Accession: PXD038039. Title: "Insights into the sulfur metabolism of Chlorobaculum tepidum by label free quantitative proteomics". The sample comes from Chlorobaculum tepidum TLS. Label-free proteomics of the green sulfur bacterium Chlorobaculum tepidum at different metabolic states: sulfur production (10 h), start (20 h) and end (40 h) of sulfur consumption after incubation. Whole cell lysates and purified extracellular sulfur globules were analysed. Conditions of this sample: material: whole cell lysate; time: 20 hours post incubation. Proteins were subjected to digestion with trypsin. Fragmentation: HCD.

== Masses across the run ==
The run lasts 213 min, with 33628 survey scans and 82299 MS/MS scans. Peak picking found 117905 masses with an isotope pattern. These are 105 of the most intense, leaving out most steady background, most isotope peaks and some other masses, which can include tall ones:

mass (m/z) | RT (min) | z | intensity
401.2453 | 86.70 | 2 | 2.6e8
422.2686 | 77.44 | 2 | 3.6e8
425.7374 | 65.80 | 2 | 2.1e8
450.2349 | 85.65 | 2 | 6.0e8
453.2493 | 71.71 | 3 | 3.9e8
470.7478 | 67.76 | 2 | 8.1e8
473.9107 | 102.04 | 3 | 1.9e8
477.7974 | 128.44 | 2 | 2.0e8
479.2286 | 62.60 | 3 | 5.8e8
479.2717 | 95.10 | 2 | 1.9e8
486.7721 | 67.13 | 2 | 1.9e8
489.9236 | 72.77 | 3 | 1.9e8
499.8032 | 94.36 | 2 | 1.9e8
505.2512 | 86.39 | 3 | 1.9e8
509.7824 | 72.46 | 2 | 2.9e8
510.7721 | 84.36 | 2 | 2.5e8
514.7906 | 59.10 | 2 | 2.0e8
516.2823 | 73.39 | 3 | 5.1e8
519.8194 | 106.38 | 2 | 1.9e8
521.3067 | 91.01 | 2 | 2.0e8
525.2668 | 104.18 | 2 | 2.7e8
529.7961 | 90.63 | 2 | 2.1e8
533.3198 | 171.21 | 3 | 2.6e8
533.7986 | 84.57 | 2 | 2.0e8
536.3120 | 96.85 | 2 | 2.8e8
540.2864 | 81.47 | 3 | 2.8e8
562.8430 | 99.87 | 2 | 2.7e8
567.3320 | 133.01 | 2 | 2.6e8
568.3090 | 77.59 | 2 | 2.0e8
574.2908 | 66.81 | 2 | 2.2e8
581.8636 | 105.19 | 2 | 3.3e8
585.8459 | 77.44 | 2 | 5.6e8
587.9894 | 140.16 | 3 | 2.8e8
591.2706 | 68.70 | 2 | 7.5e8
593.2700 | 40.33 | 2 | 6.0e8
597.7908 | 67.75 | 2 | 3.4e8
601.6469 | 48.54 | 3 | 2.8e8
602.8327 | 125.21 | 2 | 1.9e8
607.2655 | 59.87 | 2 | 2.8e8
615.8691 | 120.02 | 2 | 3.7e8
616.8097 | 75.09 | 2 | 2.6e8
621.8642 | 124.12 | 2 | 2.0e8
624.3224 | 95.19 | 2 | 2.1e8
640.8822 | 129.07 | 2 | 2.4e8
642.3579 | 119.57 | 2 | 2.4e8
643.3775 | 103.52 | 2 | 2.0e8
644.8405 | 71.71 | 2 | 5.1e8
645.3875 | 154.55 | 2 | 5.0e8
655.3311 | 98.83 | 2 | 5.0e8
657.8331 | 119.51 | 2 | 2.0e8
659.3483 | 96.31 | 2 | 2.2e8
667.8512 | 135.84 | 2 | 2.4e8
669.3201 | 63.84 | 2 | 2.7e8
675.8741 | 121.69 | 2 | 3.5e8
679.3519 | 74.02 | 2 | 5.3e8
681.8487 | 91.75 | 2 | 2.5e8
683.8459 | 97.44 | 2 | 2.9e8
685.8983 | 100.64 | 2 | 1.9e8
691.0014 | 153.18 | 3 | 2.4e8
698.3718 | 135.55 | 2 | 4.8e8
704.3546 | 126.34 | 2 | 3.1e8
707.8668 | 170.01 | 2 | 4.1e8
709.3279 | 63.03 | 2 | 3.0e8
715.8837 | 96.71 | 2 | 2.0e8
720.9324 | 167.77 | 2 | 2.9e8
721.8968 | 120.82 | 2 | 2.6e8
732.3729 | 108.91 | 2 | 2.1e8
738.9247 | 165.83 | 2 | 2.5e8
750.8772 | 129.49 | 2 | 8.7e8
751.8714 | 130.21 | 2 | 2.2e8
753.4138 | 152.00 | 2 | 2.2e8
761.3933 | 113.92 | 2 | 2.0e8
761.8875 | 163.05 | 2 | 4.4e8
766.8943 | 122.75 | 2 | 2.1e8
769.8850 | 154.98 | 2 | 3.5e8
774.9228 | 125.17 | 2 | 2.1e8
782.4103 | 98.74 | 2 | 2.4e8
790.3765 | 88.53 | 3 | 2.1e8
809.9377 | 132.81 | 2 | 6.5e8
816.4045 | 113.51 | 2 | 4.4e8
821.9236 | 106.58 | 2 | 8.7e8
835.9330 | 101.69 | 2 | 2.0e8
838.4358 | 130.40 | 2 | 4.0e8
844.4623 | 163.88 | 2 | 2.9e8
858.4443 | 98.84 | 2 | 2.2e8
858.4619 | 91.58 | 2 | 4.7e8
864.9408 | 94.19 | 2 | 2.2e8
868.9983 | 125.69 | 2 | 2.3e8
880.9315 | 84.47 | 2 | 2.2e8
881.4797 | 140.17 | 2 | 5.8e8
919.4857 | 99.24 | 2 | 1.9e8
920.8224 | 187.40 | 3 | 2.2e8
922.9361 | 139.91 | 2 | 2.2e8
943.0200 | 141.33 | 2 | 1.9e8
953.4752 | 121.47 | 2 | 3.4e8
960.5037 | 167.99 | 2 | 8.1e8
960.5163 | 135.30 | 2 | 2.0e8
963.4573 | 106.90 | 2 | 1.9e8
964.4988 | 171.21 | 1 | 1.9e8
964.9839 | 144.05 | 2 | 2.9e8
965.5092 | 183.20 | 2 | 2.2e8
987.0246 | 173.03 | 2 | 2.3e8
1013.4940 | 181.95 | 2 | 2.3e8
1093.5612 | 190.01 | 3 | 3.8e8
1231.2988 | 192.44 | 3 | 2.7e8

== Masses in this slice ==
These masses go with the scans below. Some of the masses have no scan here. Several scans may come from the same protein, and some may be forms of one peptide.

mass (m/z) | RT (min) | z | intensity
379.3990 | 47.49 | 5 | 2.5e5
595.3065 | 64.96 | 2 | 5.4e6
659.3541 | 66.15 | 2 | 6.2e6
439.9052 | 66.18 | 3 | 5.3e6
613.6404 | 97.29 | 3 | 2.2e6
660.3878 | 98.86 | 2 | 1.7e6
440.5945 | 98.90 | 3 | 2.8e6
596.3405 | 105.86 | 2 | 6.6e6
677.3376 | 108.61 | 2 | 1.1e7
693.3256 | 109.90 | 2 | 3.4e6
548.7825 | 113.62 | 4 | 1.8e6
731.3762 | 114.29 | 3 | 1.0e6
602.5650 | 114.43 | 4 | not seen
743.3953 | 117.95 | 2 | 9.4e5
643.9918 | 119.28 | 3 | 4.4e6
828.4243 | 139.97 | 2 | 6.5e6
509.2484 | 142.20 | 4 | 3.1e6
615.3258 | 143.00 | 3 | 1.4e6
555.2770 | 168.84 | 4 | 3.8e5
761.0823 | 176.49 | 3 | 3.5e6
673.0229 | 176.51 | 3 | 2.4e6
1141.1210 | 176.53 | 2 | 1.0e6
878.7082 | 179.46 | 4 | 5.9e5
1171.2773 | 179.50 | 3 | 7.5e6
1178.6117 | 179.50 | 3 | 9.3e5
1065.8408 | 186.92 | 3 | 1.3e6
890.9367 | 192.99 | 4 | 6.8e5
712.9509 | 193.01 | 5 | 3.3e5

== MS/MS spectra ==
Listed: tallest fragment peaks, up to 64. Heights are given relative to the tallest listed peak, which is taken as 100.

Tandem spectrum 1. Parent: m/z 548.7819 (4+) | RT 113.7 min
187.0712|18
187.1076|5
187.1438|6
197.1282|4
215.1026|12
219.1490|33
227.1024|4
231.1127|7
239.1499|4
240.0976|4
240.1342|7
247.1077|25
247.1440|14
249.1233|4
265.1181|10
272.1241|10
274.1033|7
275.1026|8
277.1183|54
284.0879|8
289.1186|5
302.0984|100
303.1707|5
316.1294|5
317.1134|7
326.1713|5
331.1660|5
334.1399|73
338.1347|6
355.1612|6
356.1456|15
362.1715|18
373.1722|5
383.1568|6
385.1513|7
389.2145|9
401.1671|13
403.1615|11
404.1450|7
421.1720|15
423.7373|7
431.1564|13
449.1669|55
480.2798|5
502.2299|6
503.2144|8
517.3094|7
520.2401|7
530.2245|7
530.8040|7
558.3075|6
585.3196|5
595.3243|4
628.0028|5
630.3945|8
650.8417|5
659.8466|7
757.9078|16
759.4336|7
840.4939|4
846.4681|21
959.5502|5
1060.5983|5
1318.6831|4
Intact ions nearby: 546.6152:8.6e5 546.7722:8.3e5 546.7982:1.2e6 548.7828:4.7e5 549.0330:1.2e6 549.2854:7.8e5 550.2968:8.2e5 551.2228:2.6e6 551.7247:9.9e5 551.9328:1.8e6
Fragment matches: y3 +VDR 389.21; y4 +K 517.31; y5 +L 630.39; y6 +E 759.43; y7 +S 846.47; y7²⁺ 423.74; y8 +L 959.55; y8²⁺ 480.28; y9 +T 1060.60; y9²⁺ 530.80; y10²⁺ +E 595.32; y11 +E 1318.68; y11²⁺ 659.85; y13²⁺ +PV 757.91; y11-H2O²⁺ 650.84; b2-H2O 275.10; b3-H2O 404.15; a2 265.12
Best hit: EYEQKPVEETLSELKVDR (0.99)
Source protein: Proton transporting ATPase, E1-E2 family (CT1683, Q8KBU9)

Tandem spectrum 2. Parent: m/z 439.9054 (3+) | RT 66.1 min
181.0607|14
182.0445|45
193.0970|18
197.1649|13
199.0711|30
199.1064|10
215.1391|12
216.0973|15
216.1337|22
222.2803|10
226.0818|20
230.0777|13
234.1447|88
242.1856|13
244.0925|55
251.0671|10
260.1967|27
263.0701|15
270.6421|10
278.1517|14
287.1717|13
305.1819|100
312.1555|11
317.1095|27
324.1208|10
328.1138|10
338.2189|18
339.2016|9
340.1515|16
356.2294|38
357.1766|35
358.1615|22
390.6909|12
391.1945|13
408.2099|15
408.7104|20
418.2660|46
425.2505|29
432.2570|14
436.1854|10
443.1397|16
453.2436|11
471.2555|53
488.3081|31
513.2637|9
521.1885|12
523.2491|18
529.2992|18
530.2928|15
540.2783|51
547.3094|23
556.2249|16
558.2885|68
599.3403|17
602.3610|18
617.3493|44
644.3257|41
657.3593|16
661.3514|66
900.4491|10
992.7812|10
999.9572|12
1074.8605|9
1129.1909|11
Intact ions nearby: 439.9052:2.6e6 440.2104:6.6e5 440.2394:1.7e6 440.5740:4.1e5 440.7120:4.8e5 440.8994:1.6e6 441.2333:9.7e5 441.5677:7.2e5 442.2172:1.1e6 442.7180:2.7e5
Fragment matches: y2 +SK 234.14; y3 +A 305.18; y4 +L 418.27; y5 +E 547.31; y6 +N 661.35; b2 +KL 242.19; b3 +N 356.23; b4 +D 471.26; b5 +S 558.29; b6 +V 657.36; b8 +NE 900.45; y2-H2O 216.13; y3-H2O 287.17; y5-H2O 529.30; y6-NH3 644.33; b3-H2O 338.22; b3-NH3 339.20; b4-H2O 453.24; b5-H2O 540.28; b5-H2O²⁺ 270.64; a5 530.29; internal-NE-CO 216.10; internal-NE-H2O 226.08; internal-ND 230.08; internal-NE 244.09; internal-NDS 317.11; internal-NEL 357.18
Best hit: KLNDSVNELASK (0.99)
Source protein: Proton transporting ATPase, E1-E2 family (CT1683, Q8KBU9)

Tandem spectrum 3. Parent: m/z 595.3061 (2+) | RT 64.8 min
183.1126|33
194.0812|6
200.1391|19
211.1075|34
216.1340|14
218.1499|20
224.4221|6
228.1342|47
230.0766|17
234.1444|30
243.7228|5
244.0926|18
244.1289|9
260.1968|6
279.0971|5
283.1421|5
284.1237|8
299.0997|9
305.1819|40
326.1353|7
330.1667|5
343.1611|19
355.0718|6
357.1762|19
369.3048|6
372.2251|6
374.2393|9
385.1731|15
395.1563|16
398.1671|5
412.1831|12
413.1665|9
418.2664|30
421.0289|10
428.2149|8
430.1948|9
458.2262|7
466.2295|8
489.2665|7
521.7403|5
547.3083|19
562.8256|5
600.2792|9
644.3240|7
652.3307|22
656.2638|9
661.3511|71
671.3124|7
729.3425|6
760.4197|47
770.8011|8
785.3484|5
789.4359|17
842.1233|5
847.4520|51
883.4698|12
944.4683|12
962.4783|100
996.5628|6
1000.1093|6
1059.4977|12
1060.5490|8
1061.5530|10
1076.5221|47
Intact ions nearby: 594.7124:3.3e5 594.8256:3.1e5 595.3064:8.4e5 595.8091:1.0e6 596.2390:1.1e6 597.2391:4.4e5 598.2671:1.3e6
Relative to scan 2, this peptide measures about 128.10 Da lighter. Shared peaks include scan 2's y2, y3, y4, y5 and y6. Shifted by that mass: scan 2's b3 to 228.13 (b2 here), b4 to 343.16 (b3 here), b5 to 430.19 (b4 here).
Fragment matches: y2 +SK 234.14; y3 +A 305.18; y4 +L 418.27; y5 +E 547.31; y6 +N 661.35; y7 +V 760.42; y8 +S 847.45; y9 +D 962.48; y10 +N 1076.52; b2 +LN 228.13; b3 +D 343.16; b4 +S 430.19; y2-H2O 216.13; y6-NH3 644.32; y9-H2O 944.47; y10-NH3 1059.50; b2-NH3 211.11; b3-NH3 326.14; b4-H2O 412.18; b4-NH3 413.17; a2 200.14; internal-ND 230.08; internal-NE 244.09; internal-NEL 357.18; internal-NELA 428.21
Best hit: LNDSVNELASK (0.99)
Source protein: Proton transporting ATPase, E1-E2 family (CT1683, Q8KBU9)

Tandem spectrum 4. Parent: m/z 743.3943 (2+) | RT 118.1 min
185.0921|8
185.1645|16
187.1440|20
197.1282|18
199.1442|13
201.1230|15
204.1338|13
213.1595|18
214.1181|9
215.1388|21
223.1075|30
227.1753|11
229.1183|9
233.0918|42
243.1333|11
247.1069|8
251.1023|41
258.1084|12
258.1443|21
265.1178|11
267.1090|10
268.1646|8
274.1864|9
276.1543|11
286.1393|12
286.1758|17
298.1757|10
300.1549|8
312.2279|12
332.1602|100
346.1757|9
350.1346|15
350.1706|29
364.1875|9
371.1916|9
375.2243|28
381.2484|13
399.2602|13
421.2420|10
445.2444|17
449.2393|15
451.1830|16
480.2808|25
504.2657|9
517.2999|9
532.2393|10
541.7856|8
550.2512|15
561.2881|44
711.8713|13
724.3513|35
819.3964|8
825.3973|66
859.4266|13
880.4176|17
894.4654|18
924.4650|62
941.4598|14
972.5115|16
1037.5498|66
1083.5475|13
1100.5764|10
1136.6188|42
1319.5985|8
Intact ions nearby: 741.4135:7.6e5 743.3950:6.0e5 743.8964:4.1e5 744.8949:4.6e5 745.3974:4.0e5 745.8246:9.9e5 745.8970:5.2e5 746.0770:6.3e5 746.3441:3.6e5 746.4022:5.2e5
Fragment matches: y2 +EK 276.15; y3 +V 375.22; y4 +E 504.27; y5 +G 561.29; y6 +Y 724.35; y7 +T 825.40; y8 +V 924.47; y9 +L 1037.55; y10 +V 1136.62; b2 +YS 251.10; b3 +V 350.17; b4 +V 449.24; y2-H2O 258.14; b2-H2O 233.09; b3-H2O 332.16; a2 223.11; a4 421.24; internal-VL-CO 185.16; internal-VV 199.14; internal-VT 201.12; internal-VL 213.16; internal-EV 229.12; internal-TY-H2O 247.11; internal-TY 265.12; internal-SVV-H2O 268.16; internal-GEV 286.14; internal-SVV 286.18; internal-VVL 312.23; internal-VTY-H2O 346.18; internal-YGE 350.13; internal-VTY 364.19; internal-SVVL 399.26; internal-TYGE 451.18
Best hit: YSVVLVTYGEVEK (0.99)
Source protein: coproporphyrin ferrochelatase (CT0763, Q8KEC6)

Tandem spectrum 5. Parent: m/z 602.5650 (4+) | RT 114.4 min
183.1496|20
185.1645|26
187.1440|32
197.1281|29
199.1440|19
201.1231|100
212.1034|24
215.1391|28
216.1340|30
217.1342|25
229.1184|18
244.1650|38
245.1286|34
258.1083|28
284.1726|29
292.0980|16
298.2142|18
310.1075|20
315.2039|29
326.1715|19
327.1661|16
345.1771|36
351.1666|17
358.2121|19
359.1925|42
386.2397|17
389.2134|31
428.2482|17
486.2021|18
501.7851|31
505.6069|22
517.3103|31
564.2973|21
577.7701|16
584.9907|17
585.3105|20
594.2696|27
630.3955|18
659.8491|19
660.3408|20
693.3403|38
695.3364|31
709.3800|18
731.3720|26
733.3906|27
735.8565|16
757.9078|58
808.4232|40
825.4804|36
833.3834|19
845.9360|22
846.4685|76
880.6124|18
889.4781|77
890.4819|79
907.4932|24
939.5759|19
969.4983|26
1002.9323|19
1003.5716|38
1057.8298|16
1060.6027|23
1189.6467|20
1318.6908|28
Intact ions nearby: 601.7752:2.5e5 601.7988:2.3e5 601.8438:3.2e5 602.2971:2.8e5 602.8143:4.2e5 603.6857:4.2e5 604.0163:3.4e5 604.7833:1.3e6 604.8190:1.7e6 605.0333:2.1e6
Compared with scan 1, the neutral mass is about 215.13 Da heavier. The peaks in common include that scan's y3, y4, y5, y7, y9, y11, y11²⁺ and y13²⁺.
Fragment matches: y3 +VDR 389.21; y4 +K 517.31; y5 +L 630.40; y7 +SE 846.47; y9 +TL 1060.60; y10 +E 1189.65; y11 +E 1318.69; y11²⁺ 659.85; y12²⁺ +V 709.38; y13²⁺ +P 757.91; y13³⁺ 505.61; y18³⁺ 731.37; b2 +SK 216.13; b3 +E 345.18; b3-H2O 327.17; internal-PVE 326.17
Best hit: SKEYEQKPVEETLSELKVDR (0.99)
Source protein: Proton transporting ATPase, E1-E2 family (CT1683, Q8KBU9)
Probable co-eluting peptide: SIIGVM[Oxidation]SLAAPK/2 at m/z 601.84, with b2 201.12; y2 244.17; y3 315.20; y4 386.24; y7 733.39; y9 889.48

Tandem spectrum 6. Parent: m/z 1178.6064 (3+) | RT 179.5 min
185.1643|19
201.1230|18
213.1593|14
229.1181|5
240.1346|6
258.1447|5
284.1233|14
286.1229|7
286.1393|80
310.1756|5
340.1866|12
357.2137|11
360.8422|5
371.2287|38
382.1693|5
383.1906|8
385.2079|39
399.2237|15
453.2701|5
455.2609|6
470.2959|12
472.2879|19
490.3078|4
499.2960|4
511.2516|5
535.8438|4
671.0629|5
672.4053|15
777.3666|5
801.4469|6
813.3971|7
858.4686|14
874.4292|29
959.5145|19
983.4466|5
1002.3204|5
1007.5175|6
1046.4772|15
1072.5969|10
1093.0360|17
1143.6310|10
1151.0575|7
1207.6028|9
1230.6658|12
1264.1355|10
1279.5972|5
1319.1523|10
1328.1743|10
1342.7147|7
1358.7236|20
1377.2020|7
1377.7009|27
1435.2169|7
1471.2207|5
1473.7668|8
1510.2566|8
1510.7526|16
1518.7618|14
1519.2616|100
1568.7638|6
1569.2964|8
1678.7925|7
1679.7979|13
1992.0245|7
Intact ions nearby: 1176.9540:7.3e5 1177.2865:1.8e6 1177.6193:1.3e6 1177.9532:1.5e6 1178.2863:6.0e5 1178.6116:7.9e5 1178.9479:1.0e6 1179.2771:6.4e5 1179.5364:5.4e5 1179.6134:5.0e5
Fragment matches: y4 472.29; y6 +SL 672.41; y7 +E 801.45; y8 +G 858.47; y9 +T 959.51; y10 +L 1072.60; y11 +A 1143.63; y12 +S 1230.67; y13 +Q 1358.72; y14 +D 1473.77; y20²⁺ 1093.04; y25²⁺ 1377.20; y28²⁺ +PAD 1518.76; b3 +IGD 286.14; b4 +I 399.22; y4-NH3 455.26; y24-NH3²⁺ 1319.15; y28-NH3²⁺ 1510.26; a3 258.14; a4 371.23; internal-PAD 284.12; internal-VPAD 383.19; internal-GDIV 385.21; internal-PADVQ 511.25; y28-NH3²⁺ isotope 1510.75
Best hit: IGDIVPADVQLLDGDYLQIDQSALTGESLPVTR, carrying a sodium ion in place of a proton (+21.982 Da) at an undetermined site (0.40) / something else (0.60)
Source protein: Proton transporting ATPase, E1-E2 family (CT1683, Q8KBU9), if the peptide is right

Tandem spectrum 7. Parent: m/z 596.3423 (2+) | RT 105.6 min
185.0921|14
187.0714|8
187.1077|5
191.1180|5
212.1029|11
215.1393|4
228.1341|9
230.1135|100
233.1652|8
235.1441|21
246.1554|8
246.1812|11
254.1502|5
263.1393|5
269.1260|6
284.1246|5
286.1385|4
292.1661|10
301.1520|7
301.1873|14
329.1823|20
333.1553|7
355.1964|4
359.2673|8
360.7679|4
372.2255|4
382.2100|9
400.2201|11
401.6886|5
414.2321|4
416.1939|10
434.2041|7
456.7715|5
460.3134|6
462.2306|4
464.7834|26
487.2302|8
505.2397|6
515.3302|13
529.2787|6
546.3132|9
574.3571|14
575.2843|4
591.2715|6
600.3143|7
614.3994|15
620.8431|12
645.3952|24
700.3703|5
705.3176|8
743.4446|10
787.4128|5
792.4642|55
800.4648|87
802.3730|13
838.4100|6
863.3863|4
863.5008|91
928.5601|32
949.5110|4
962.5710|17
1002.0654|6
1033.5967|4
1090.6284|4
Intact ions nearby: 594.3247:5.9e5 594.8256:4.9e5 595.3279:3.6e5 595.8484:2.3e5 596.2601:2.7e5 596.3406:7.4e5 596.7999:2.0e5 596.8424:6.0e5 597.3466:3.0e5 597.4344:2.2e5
Fragment matches: y2 +VK 246.18; y3 +I 359.27; y4 +T 460.31; y5 +N 574.36; y6 +A 645.40; y7 +F 792.46; y8 +A 863.50; y9 +V 962.57; y10 +A 1033.60; y11 +G 1090.63; b3 +TGA 230.11; b4 +V 329.18; b5 +A 400.22; b3-H2O 212.10; b5-H2O 382.21; b6-H2O 529.28; b7-H2O 600.31; a4 301.19; a5 372.23; internal-TI 215.14; internal-GAV 228.13; internal-FAN 333.16; internal-FANT 434.20
Best hit: TGAVAFANTIVK (0.99)
Source protein: Proton transporting ATPase, E1-E2 family (CT1683, Q8KBU9)

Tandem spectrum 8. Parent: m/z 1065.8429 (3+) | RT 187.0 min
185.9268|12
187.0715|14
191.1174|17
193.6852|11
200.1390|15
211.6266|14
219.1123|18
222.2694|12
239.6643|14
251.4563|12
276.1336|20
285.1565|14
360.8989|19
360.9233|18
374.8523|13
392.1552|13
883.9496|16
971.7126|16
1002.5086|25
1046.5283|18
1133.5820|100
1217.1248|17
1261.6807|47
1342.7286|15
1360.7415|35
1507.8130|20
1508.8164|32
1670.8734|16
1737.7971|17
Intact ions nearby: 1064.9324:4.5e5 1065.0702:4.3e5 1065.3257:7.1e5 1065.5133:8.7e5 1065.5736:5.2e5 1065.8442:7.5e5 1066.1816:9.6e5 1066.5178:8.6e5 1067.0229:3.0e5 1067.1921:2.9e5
Fragment matches: y9 1133.58; y10 +K 1261.68; y11 +V 1360.74; y12 +F 1507.81; y13 +Y 1670.87; b2 +FA 219.11; b3 +G 276.13; y11-H2O 1342.73; a2 191.12; internal-GE 187.07; y12 isotope 1508.82
Best hit: FAGENDEIEVADAYYFVKPYLEEVLDR with an M+1 precursor (0.70) / FAGEN[Deamidated]DEIEVADAYYFVKPYLEEVLDR (0.20)
Source protein: coproporphyrin ferrochelatase (CT0763, Q8KEC6)

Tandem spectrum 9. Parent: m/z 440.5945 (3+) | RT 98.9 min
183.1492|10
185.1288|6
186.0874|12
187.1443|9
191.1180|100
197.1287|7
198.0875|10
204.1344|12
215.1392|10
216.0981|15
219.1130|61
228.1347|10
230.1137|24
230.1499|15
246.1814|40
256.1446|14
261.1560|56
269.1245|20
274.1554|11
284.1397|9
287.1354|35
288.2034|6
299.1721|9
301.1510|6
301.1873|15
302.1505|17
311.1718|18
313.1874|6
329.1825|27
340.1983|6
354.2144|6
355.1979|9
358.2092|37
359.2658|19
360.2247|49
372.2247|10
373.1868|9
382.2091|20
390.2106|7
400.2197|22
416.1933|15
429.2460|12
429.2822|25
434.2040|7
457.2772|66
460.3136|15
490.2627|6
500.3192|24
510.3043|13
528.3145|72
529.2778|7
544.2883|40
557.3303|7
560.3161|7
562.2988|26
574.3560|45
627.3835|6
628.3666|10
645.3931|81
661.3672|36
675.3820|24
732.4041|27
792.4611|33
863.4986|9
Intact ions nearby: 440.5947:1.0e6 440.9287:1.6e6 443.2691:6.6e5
Against scan 7, the neutral mass is about 128.09 Da heavier. Recurring here: scan 7's y2, y3, y4, y5, y6, y7 and y8. Shifted by that mass: that scan's b3 to 358.21 (b4 here), b4 to 457.28 (b5 here), b5 to 528.31 (b6 here).
Fragment matches: y2 +VK 246.18; y3 +I 359.27; y4 +T 460.31; y5 +N 574.36; y6 +A 645.39; y7 +F 792.46; y8 +A 863.50; b2 +KT 230.15; b4 +GA 358.21; b5 +V 457.28; b6 +A 528.31; b7 +F 675.38; y5-NH3 557.33; y6-H2O 627.38; y6-NH3 628.37; b4-H2O 340.20; b6-H2O 510.30; b6-NH3²⁺ 256.14; a5 429.28; a6 500.32; internal-GAV 228.13; internal-TGA 230.11; internal-ANT-H2O 269.12; internal-ANT 287.14; internal-GAVA 299.17; internal-NTI-H2O 311.17; internal-NTI 329.18; internal-ANTI 400.22; internal-FANT 434.20
Best hit: KTGAVAFANTIVK (0.99)
Source protein: Proton transporting ATPase, E1-E2 family (CT1683, Q8KBU9)

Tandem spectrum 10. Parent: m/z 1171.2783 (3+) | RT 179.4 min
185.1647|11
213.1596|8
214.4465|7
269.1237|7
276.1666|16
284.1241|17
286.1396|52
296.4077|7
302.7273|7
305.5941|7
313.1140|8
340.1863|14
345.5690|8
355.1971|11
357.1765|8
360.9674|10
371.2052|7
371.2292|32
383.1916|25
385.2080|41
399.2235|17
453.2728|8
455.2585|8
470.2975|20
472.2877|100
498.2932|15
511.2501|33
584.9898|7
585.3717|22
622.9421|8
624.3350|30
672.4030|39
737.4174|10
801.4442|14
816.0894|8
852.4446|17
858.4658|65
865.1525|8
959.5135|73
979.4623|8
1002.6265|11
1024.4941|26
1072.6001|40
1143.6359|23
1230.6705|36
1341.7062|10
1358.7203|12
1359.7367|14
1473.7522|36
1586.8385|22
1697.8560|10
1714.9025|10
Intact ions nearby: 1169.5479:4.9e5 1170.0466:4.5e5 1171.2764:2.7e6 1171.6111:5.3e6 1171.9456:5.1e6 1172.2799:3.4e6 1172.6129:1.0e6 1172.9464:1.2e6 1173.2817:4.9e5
Fragment matches: y2 +TR 276.17; y4 +PV 472.29; y5 +L 585.37; y6 +S 672.40; y7 +E 801.44; y8 +G 858.47; y9 +T 959.51; y10 +L 1072.60; y11 +A 1143.64; y12 +S 1230.67; y13 +Q 1358.72; y14 +D 1473.75; y15 +I 1586.84; y16 +Q 1714.90; b3 +IGD 286.14; b4 +I 399.22; b5 +V 498.29; y4-NH3 455.26; y13-NH3 1341.71; y16-NH3 1697.86; a4 371.23; a5 470.30; internal-IV-CO 185.16; internal-IV 213.16; internal-PAD 284.12; internal-QID 357.18; internal-VPAD 383.19; internal-GDIV 385.21; internal-PADVQ 511.25; internal-PADVQL 624.34
Best hit: IGDIVPADVQLLDGDYLQIDQSALTGESLPVTR (0.99)
Source protein: Proton transporting ATPase, E1-E2 family (CT1683, Q8KBU9)

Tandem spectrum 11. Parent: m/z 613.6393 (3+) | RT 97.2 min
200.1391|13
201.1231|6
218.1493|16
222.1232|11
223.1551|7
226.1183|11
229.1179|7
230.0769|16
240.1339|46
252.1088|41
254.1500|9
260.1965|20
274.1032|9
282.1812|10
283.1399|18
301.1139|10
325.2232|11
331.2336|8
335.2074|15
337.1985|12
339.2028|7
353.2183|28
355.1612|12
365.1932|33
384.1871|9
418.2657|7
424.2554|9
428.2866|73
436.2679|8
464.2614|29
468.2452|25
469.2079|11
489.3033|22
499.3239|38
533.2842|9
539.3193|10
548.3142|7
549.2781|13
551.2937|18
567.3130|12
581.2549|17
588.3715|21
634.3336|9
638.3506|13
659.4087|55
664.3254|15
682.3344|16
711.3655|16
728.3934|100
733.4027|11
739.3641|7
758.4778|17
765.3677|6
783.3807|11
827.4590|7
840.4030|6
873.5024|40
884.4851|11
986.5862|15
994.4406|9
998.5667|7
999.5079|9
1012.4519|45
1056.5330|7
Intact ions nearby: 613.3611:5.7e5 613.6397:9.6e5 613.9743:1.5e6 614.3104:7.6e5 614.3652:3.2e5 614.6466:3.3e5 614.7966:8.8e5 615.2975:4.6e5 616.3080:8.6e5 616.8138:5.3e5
Fragment matches: y2 +LK 260.20; y3 +A 331.23; y4 +P 428.29; y5 +A 499.32; y7 +ND 728.39; y8 +V 827.46; y9 +G 884.49; y10 +D 999.51; y11 +G 1056.53; b3 +GGH 252.11; b4 +I 365.19; b5 +V 464.26; b6 +S 551.29; b7 +M 682.33; b8 +T 783.38; b9 +G 840.40; b11 +DG 1012.45; y7-NH3 711.37; b6-H2O 533.28; b7-H2O 664.33; b8-H2O 765.37; b11-H2O 994.44; a4 337.20; a5 436.27; internal-ND 230.08; internal-APA 240.13; internal-TGD 274.10; internal-PAL 282.18; internal-NDA 301.11; internal-APAL 353.22; internal-DAPA 355.16
Best hit: GGHIVSMTGDGVNDAPALK (0.99)
Source protein: Proton transporting ATPase, E1-E2 family (CT1683, Q8KBU9)

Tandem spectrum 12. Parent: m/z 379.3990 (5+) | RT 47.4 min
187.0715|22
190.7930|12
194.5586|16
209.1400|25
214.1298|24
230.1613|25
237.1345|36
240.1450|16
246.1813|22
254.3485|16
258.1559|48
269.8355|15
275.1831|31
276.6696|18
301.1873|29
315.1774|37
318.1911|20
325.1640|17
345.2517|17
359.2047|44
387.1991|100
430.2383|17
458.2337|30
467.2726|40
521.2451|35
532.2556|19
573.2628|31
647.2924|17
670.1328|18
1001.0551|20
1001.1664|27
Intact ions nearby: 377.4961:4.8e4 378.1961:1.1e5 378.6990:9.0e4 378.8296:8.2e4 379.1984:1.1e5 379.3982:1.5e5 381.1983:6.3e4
Fragment matches: y2 +VK 246.18; y3 +V 345.25; b2 +RT 258.16; b3 +E 387.20; b4 +A 458.23; b5 +D 573.26; y8-NH3²⁺ 430.24; b2-H2O 240.15; b12-H2O²⁺ 647.29; a2 230.16; a3 359.20; internal-AD 187.07; internal-VH-CO 209.14; internal-VH 237.13
Best hit: RTEADAEKDGHTVHVVK with an M+1 precursor (0.85) / something else (0.15)
Source protein: Proton transporting ATPase, E1-E2 family (CT1683, Q8KBU9)

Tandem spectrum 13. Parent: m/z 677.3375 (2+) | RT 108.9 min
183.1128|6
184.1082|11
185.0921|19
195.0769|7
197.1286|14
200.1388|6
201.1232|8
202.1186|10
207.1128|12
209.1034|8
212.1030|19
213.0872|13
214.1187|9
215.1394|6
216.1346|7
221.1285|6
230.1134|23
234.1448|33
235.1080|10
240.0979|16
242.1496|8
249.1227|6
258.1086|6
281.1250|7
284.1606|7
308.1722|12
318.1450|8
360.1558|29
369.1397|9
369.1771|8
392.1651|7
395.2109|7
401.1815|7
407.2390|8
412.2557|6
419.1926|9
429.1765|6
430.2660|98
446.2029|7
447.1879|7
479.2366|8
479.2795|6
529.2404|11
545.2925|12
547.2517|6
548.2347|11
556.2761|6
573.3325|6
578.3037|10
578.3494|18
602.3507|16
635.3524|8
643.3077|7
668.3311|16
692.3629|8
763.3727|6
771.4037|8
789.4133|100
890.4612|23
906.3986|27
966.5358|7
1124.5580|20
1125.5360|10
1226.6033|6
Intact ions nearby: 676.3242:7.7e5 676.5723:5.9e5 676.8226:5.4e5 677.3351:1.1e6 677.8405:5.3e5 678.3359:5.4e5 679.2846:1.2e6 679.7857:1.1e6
Fragment matches: y2 +SK 234.14; y4 +PV 430.27; y5 +D 545.29; y6 +F 692.36; y7 +P 789.41; y7²⁺ 395.21; y8 +T 890.46; y10 +SF 1124.56; b2 +QT 230.11; y2-H2O 216.13; y4-H2O 412.26; y7-H2O 771.40; b2-H2O 212.10; b2-NH3 213.09; b4-H2O 446.20; b4-NH3 447.19; b5-H2O 547.25; b5-NH3 548.23; b8-H2O 906.40; a2 202.12; parent-H2O²⁺ 668.33; internal-PV 197.13; internal-SF-CO 207.11; internal-FT-CO 221.13; internal-SF 235.11; internal-FT 249.12; internal-PVS 284.16; internal-PFD 360.16; internal-PFDPV 556.28; internal-PFDPVS 643.31
Best hit: QTSFTPFDPVSK (0.99)
Source protein: Proton transporting ATPase, E1-E2 family (CT1683, Q8KBU9)

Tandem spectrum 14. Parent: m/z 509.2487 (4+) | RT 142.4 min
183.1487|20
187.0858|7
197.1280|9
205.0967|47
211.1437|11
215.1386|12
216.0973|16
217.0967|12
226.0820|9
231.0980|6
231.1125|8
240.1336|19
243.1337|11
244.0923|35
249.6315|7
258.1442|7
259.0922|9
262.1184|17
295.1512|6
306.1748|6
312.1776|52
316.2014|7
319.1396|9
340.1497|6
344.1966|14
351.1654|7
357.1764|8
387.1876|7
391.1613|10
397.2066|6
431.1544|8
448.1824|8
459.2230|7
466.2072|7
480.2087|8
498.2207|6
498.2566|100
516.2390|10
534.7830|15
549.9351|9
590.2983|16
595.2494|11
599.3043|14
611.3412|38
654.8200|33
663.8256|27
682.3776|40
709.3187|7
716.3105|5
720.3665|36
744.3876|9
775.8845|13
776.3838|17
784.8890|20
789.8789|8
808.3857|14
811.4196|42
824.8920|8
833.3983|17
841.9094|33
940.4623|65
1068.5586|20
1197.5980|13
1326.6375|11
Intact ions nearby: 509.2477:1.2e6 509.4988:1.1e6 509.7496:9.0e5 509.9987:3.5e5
Fragment matches: y2 +HR 312.18; y3 +W 498.26; y3²⁺ 249.63; y4 +L 611.34; y4²⁺ 306.17; y5 +A 682.38; y6 +E 811.42; y7 +E 940.46; y8 +K 1068.56; y8²⁺ 534.78; y9 +E 1197.60; y9²⁺ 599.30; y10 +E 1326.64; y10²⁺ 663.83; y11²⁺ +I 720.37; y12²⁺ +E 784.89; y13²⁺ +N 841.91; b2 +FG 205.10; b4 +FN 466.21; b5 +E 595.25; y2-NH3 295.15; y6-H2O²⁺ 397.21; y9-H2O²⁺ 590.30; y10-H2O²⁺ 654.82; y12-H2O²⁺ 775.88; y13-NH3²⁺ 833.40; b2-H2O 187.09; internal-EI-CO 215.14; internal-NE-CO 216.10; internal-NE-H2O 226.08; internal-EE-CO 231.10; internal-EK-H2O 240.13; internal-EI 243.13; internal-NE 244.09; internal-EK 258.14; internal-EE 259.09; internal-FN 262.12; internal-GFN 319.14; internal-NEI 357.18; internal-EEK 387.19; internal-FNE 391.16; internal-GFNE 448.18; y12-H2O²⁺ isotope 776.38
Best hit: FGFNEIEEKEEALWHR (0.99)
Source protein: Proton transporting ATPase, E1-E2 family (CT1683, Q8KBU9)

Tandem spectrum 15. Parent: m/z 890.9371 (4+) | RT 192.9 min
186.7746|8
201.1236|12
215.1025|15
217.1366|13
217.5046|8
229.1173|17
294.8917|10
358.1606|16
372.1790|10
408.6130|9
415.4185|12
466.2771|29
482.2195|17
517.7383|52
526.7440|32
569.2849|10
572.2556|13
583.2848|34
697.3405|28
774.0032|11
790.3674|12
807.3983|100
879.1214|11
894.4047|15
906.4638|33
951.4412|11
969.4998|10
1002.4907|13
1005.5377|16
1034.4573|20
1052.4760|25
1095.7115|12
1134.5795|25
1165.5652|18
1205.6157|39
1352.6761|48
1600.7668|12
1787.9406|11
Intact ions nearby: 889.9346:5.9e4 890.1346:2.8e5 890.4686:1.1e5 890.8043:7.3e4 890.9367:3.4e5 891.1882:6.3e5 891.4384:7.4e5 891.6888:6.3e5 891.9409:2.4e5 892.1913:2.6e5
Fragment matches: y3 +KYR 466.28; y6 +PED 807.40; y7 +V 906.46; y8 +V 1005.54; y9 +E 1134.58; y10 +A 1205.62; y11 +F 1352.68; b7 894.40; b9 +SA 1052.48; b9²⁺ 526.74; b10 +I 1165.57; b10²⁺ 583.28; b12²⁺ +VE 697.34; y6-NH3 790.37; b8-H2O²⁺ 482.22; b9-H2O 1034.46; b9-H2O²⁺ 517.74; internal-VE-CO 201.12; internal-DV 215.10; internal-VE 229.12; internal-IED 358.16
Best hit: EFIHTHESAIVEMIEDVDIFAEVVPEDKYR (0.90)
Source protein: Proton transporting ATPase, E1-E2 family (CT1683, Q8KBU9)

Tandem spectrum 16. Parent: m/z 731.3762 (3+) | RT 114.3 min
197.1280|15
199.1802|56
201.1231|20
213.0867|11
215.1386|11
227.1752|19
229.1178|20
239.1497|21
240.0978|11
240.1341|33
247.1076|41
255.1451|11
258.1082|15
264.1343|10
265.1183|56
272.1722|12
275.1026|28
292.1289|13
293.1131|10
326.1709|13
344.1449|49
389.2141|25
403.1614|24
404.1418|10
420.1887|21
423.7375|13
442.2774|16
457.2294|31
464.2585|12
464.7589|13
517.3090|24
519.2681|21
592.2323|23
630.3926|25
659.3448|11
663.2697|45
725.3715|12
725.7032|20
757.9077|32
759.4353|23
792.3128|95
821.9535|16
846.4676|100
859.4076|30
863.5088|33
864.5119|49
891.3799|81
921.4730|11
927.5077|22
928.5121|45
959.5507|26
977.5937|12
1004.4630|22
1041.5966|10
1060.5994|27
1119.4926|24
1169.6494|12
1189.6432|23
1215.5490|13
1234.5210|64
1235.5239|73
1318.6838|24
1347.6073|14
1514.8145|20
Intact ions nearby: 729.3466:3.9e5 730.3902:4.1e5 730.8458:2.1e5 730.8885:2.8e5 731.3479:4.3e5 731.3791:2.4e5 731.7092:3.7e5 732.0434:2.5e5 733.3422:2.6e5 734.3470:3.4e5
Same neutral mass as scan 1, at another charge. The peaks in common include that scan's y5, y6, y7, y7²⁺, y8, y9, y11 and y13²⁺.
Fragment matches: y3 +VDR 389.21; y4 +K 517.31; y5 +L 630.39; y6 +E 759.44; y7 +S 846.47; y7²⁺ 423.74; y8 +L 959.55; y9 +T 1060.60; y10 +E 1189.64; y11 +E 1318.68; y13 +PV 1514.81; y13²⁺ 757.91; y14²⁺ +K 821.95; b2 +EY 293.11; b2-H2O 275.10; b3-H2O 404.14; b10-H2O 1215.55; a2 265.12; parent-H2O³⁺ 725.37; parent-NH3³⁺ 725.70; internal-PVE 326.17
Best hit: EYEQKPVEETLSELKVDR (0.99)
Source protein: Proton transporting ATPase, E1-E2 family (CT1683, Q8KBU9)

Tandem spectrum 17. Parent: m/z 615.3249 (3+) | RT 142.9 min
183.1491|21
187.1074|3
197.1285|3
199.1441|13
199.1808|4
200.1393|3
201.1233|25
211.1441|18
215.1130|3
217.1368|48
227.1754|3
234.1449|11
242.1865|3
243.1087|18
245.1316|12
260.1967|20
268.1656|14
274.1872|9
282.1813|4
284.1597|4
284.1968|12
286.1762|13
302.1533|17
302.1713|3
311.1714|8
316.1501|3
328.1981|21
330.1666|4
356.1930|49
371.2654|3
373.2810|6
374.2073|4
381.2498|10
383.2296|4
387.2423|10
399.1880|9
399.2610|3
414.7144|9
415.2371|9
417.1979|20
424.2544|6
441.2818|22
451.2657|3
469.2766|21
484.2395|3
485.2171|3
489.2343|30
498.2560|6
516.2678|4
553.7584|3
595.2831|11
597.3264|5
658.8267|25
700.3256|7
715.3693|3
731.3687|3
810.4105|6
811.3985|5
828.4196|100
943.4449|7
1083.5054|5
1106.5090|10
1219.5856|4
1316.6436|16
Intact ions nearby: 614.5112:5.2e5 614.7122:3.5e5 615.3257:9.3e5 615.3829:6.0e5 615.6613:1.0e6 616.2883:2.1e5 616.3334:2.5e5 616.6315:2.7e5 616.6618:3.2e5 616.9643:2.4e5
Fragment matches: y2 +SK 234.14; y6 731.37; y7 +P 828.42; y7²⁺ 414.71; y8 +D 943.44; y9 +Y 1106.51; y9²⁺ 553.76; y10 +L 1219.59; y11 +P 1316.64; y11²⁺ 658.83; y12²⁺ +I 715.37; b2 +MI 245.13; b3 +G 302.15; b4 +L 415.24; y7-H2O 810.41; y7-NH3 811.40; a2 217.14; a4 387.24; internal-IGL 284.20; internal-PLY 374.21; internal-GLIP 381.25; internal-PLYD 489.23; internal-PPRED 595.28
Best hit: MIGLIPLYDPPREDSK (0.99)
Source protein: Proton transporting ATPase, E1-E2 family (CT1683, Q8KBU9)

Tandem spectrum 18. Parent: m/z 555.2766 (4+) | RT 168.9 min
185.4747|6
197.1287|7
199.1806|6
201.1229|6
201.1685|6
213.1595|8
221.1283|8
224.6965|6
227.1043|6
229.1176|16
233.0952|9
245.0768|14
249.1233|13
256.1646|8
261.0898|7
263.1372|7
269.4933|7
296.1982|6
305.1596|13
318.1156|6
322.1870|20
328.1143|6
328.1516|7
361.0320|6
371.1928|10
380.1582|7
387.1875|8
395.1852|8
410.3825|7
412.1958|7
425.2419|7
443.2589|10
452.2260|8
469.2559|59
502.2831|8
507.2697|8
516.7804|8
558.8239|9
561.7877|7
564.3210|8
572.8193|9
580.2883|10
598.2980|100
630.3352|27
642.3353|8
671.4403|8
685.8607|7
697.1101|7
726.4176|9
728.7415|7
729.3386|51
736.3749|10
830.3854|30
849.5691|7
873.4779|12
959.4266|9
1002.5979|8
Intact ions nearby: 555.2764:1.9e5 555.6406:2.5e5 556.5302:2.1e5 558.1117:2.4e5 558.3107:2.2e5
Fragment matches: y2 +FR 322.19; y3 +F 469.26; y4 +E 598.30; y5 +M 729.34; y6 +T 830.39; y7 +E 959.43; b4 443.26; b7 +PSV 726.42; b8 +F 873.48; b11²⁺ +TGL 572.82; b12²⁺ +D 630.34; y2-NH3 305.16; y3-NH3 452.23; y4-H2O 580.29; b10-H2O²⁺ 507.27; b14-H2O²⁺ 736.37; internal-LD-CO 201.12; internal-FT-CO 221.13; internal-LD 229.12; internal-TM 233.10; internal-DE 245.08; internal-FT 249.12; internal-ME 261.09; internal-TGLD 387.19
Best hit: KGEKPSVFTGLDETMEFFR (0.99)
Source protein: coproporphyrin ferrochelatase (CT0763, Q8KEC6)

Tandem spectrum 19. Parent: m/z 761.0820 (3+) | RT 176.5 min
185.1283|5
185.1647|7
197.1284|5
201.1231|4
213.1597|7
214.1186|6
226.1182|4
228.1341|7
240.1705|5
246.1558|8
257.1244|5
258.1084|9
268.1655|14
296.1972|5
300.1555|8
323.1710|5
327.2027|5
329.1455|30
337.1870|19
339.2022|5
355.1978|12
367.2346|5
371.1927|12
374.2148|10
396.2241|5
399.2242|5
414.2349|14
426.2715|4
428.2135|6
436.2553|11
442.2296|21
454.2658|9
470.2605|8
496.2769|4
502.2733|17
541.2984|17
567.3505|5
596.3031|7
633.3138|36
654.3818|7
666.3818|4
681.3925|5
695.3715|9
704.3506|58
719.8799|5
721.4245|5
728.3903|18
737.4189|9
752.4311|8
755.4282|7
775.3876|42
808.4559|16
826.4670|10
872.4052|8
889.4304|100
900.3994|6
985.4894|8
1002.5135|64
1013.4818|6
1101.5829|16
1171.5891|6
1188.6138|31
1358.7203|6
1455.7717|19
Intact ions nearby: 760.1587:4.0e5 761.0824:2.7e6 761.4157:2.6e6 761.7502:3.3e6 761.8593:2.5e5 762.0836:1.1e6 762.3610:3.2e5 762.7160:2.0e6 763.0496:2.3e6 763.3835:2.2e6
Fragment matches: y2 +AR 246.16; y3 +Q 374.21; y4 +Q 502.27; y5 +M 633.31; y6 +A 704.35; y7 +A 775.39; y8 +N 889.43; y9 +I 1002.51; y10 +V 1101.58; y11 +S 1188.61; y13 +GL 1358.72; y14 +P 1455.77; y14²⁺ 728.39; b3 +AAA 214.12; b4 +D 329.15; b5 +I 442.23; b6 +V 541.30; b7 +L 654.38; b8 +T 755.43; b9 +A 826.47; y8-NH3 872.41; y9-NH3 985.49; y11-NH3 1171.59; y14-NH3²⁺ 719.88; b8-H2O 737.42; b9-H2O 808.46; a5 414.23; internal-IV-CO 185.16; internal-LS 201.12; internal-IV 213.16; internal-APG 226.12; internal-IN 228.13; internal-QQ 257.12; internal-AAD 258.11; internal-PGL 268.17; internal-ADI 300.16; internal-VIN 327.20; internal-APGL 339.20; internal-PGLS 355.20; internal-AADI 371.19; internal-ADIV 399.22; internal-PGLSV 454.27; internal-PGLSVI 567.35
Best hit: AAADIVLTAPGLSVINAAMQQAR (0.99)
Source protein: Proton transporting ATPase, E1-E2 family (CT1683, Q8KBU9)

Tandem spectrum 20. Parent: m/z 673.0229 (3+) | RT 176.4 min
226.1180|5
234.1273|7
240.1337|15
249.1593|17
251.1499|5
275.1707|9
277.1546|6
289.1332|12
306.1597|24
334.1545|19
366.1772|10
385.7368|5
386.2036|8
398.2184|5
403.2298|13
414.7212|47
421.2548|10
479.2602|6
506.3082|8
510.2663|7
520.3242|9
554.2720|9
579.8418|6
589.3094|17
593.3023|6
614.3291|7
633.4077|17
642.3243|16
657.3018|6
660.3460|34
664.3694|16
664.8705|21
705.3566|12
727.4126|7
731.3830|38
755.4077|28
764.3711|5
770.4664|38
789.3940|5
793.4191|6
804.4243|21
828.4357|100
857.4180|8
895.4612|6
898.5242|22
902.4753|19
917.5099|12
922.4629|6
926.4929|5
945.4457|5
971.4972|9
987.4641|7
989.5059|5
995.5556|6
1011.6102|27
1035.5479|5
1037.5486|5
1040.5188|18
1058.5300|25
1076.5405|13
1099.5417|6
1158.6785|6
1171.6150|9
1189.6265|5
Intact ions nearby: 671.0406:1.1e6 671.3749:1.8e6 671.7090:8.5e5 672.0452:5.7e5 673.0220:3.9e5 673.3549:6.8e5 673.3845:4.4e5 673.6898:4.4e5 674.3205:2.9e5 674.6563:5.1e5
Fragment matches: y3 +GAK 275.17; y4 +Q 403.23; y5 +W 589.31; y6 +A 660.35; y7 +A 731.38; y8 +P 828.44; y8²⁺ 414.72; b2 +LY 277.15; b5 +LDH 642.32; b6 +L 755.41; b7 +F 902.48; b8 +S 989.51; b9 +S 1076.54; b10 +L 1189.63; y4-NH3 386.20; b8-H2O 971.50; b9-H2O 1058.53; b10-H2O 1171.62; a2 249.16; a5 614.33; a6 727.41; internal-PAA 240.13; internal-HL 251.15; internal-LDH 366.18; internal-HLF 398.22; internal-LDHL 479.26; internal-PAAWQ 554.27
Best hit: LYLDHLFSSLPAAWQGAK (0.99)
Source protein: coproporphyrin ferrochelatase (CT0763, Q8KEC6)
Probable co-eluting peptide: KYNDAIVILESLM[Oxidation]FSTR/3 at m/z 672.69, with y4 510.27; y5 657.30; b6 705.36; b7 804.42; y7 857.42; b8 917.51; y9 1099.54

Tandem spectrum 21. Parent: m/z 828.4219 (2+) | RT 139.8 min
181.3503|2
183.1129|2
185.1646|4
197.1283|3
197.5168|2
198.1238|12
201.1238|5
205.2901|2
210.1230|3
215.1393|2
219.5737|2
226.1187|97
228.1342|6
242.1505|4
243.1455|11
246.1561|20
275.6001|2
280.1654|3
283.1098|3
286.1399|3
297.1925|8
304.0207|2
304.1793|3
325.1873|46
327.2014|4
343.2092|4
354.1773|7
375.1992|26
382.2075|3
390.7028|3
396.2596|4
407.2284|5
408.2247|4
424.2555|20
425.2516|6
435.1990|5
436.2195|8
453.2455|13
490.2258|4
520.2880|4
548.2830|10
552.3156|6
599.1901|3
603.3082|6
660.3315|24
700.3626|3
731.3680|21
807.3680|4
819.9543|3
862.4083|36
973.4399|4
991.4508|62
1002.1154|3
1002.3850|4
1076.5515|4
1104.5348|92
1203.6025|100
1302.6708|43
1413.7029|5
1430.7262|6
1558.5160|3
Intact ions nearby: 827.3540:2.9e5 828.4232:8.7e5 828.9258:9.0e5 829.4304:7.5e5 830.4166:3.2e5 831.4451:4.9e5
Fragment matches: y2 +AR 246.16; y3 +E 375.20; y4 +D 490.23; y5 +L 603.31; y6 +G 660.33; y7 +A 731.37; y8 +M 862.41; y9 +E 991.45; y10 +I 1104.53; y11 +V 1203.60; y12 +V 1302.67; y13 +Q 1430.73; b3 +GAP 226.12; b4 +Q 354.18; b5 +V 453.25; b6 +V 552.32; y9-H2O 973.44; y13-NH3 1413.70; b5-NH3 436.22; a3 198.12; a5 425.25; internal-QV 228.13; internal-AGL 242.15; internal-GLD 286.14; internal-PQV 325.19; internal-QVV 327.20; internal-PQVV 424.26
Best hit: GAPQVVIEMAGLDEAR (0.99)
Source protein: Proton transporting ATPase, E1-E2 family (CT1683, Q8KBU9)

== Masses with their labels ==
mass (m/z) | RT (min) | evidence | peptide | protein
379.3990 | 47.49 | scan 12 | RTEADAEKDGHTVHVVK with an M+1 precursor | Proton transporting ATPase, E1-E2 family (Q8KBU9)
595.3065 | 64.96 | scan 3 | LNDSVNELASK | Proton transporting ATPase, E1-E2 family (Q8KBU9)
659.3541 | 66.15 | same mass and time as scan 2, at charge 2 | KLNDSVNELASK | Proton transporting ATPase, E1-E2 family (Q8KBU9)
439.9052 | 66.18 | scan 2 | KLNDSVNELASK | Proton transporting ATPase, E1-E2 family (Q8KBU9)
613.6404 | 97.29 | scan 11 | GGHIVSMTGDGVNDAPALK | Proton transporting ATPase, E1-E2 family (Q8KBU9)
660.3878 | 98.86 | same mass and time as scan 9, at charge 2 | KTGAVAFANTIVK | Proton transporting ATPase, E1-E2 family (Q8KBU9)
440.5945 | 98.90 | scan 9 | KTGAVAFANTIVK | Proton transporting ATPase, E1-E2 family (Q8KBU9)
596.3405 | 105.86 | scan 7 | TGAVAFANTIVK | Proton transporting ATPase, E1-E2 family (Q8KBU9)
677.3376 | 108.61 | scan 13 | QTSFTPFDPVSK | Proton transporting ATPase, E1-E2 family (Q8KBU9)
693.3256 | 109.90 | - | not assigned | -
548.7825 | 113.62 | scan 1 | EYEQKPVEETLSELKVDR | Proton transporting ATPase, E1-E2 family (Q8KBU9)
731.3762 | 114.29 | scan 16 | EYEQKPVEETLSELKVDR | Proton transporting ATPase, E1-E2 family (Q8KBU9)
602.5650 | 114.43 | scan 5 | SKEYEQKPVEETLSELKVDR | Proton transporting ATPase, E1-E2 family (Q8KBU9)
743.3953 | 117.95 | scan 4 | YSVVLVTYGEVEK | coproporphyrin ferrochelatase (Q8KEC6)
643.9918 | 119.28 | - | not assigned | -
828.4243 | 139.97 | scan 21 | GAPQVVIEMAGLDEAR | Proton transporting ATPase, E1-E2 family (Q8KBU9)
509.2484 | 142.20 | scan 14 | FGFNEIEEKEEALWHR | Proton transporting ATPase, E1-E2 family (Q8KBU9)
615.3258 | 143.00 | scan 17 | MIGLIPLYDPPREDSK | Proton transporting ATPase, E1-E2 family (Q8KBU9)
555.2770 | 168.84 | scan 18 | KGEKPSVFTGLDETMEFFR | coproporphyrin ferrochelatase (Q8KEC6)
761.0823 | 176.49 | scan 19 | AAADIVLTAPGLSVINAAMQQAR | Proton transporting ATPase, E1-E2 family (Q8KBU9)
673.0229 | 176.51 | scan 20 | LYLDHLFSSLPAAWQGAK | coproporphyrin ferrochelatase (Q8KEC6)
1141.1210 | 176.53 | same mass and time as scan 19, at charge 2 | AAADIVLTAPGLSVINAAMQQAR | Proton transporting ATPase, E1-E2 family (Q8KBU9)
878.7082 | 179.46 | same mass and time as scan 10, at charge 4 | IGDIVPADVQLLDGDYLQIDQSALTGESLPVTR | Proton transporting ATPase, E1-E2 family (Q8KBU9)
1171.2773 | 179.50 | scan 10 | IGDIVPADVQLLDGDYLQIDQSALTGESLPVTR | Proton transporting ATPase, E1-E2 family (Q8KBU9)
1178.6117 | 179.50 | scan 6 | IGDIVPADVQLLDGDYLQIDQSALTGESLPVTR, carrying a sodium ion in place of a proton (+21.982 Da) at an undetermined site (only a guess) | Proton transporting ATPase, E1-E2 family (Q8KBU9), if the peptide is right
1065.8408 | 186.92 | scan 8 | FAGENDEIEVADAYYFVKPYLEEVLDR with an M+1 precursor (uncertain) | coproporphyrin ferrochelatase (Q8KEC6)
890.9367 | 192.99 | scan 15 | EFIHTHESAIVEMIEDVDIFAEVVPEDKYR | Proton transporting ATPase, E1-E2 family (Q8KBU9)
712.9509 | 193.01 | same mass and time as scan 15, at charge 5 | EFIHTHESAIVEMIEDVDIFAEVVPEDKYR | Proton transporting ATPase, E1-E2 family (Q8KBU9)

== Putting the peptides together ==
- Scans 1, 2, 3, 5, 7, 9, 10, 11, 12, 13, 14, 15, 16, 17, 19 and 21: 15 peptides of Proton transporting ATPase, E1-E2 family (CT1683, Q8KBU9). These scans cover residues 8-27, 43-58, 149-194, 385-429, 432-443, 461-476, 574-603, 611-629 and 646-668 of its 869 residues. Scan 6 may belong here too.
- Scans 4, 8, 18 and 20: 4 peptides of coproporphyrin ferrochelatase (CT0763, Q8KEC6). These scans cover residues 11-23, 97-123, 179-196 and 216-234 of its 355 residues.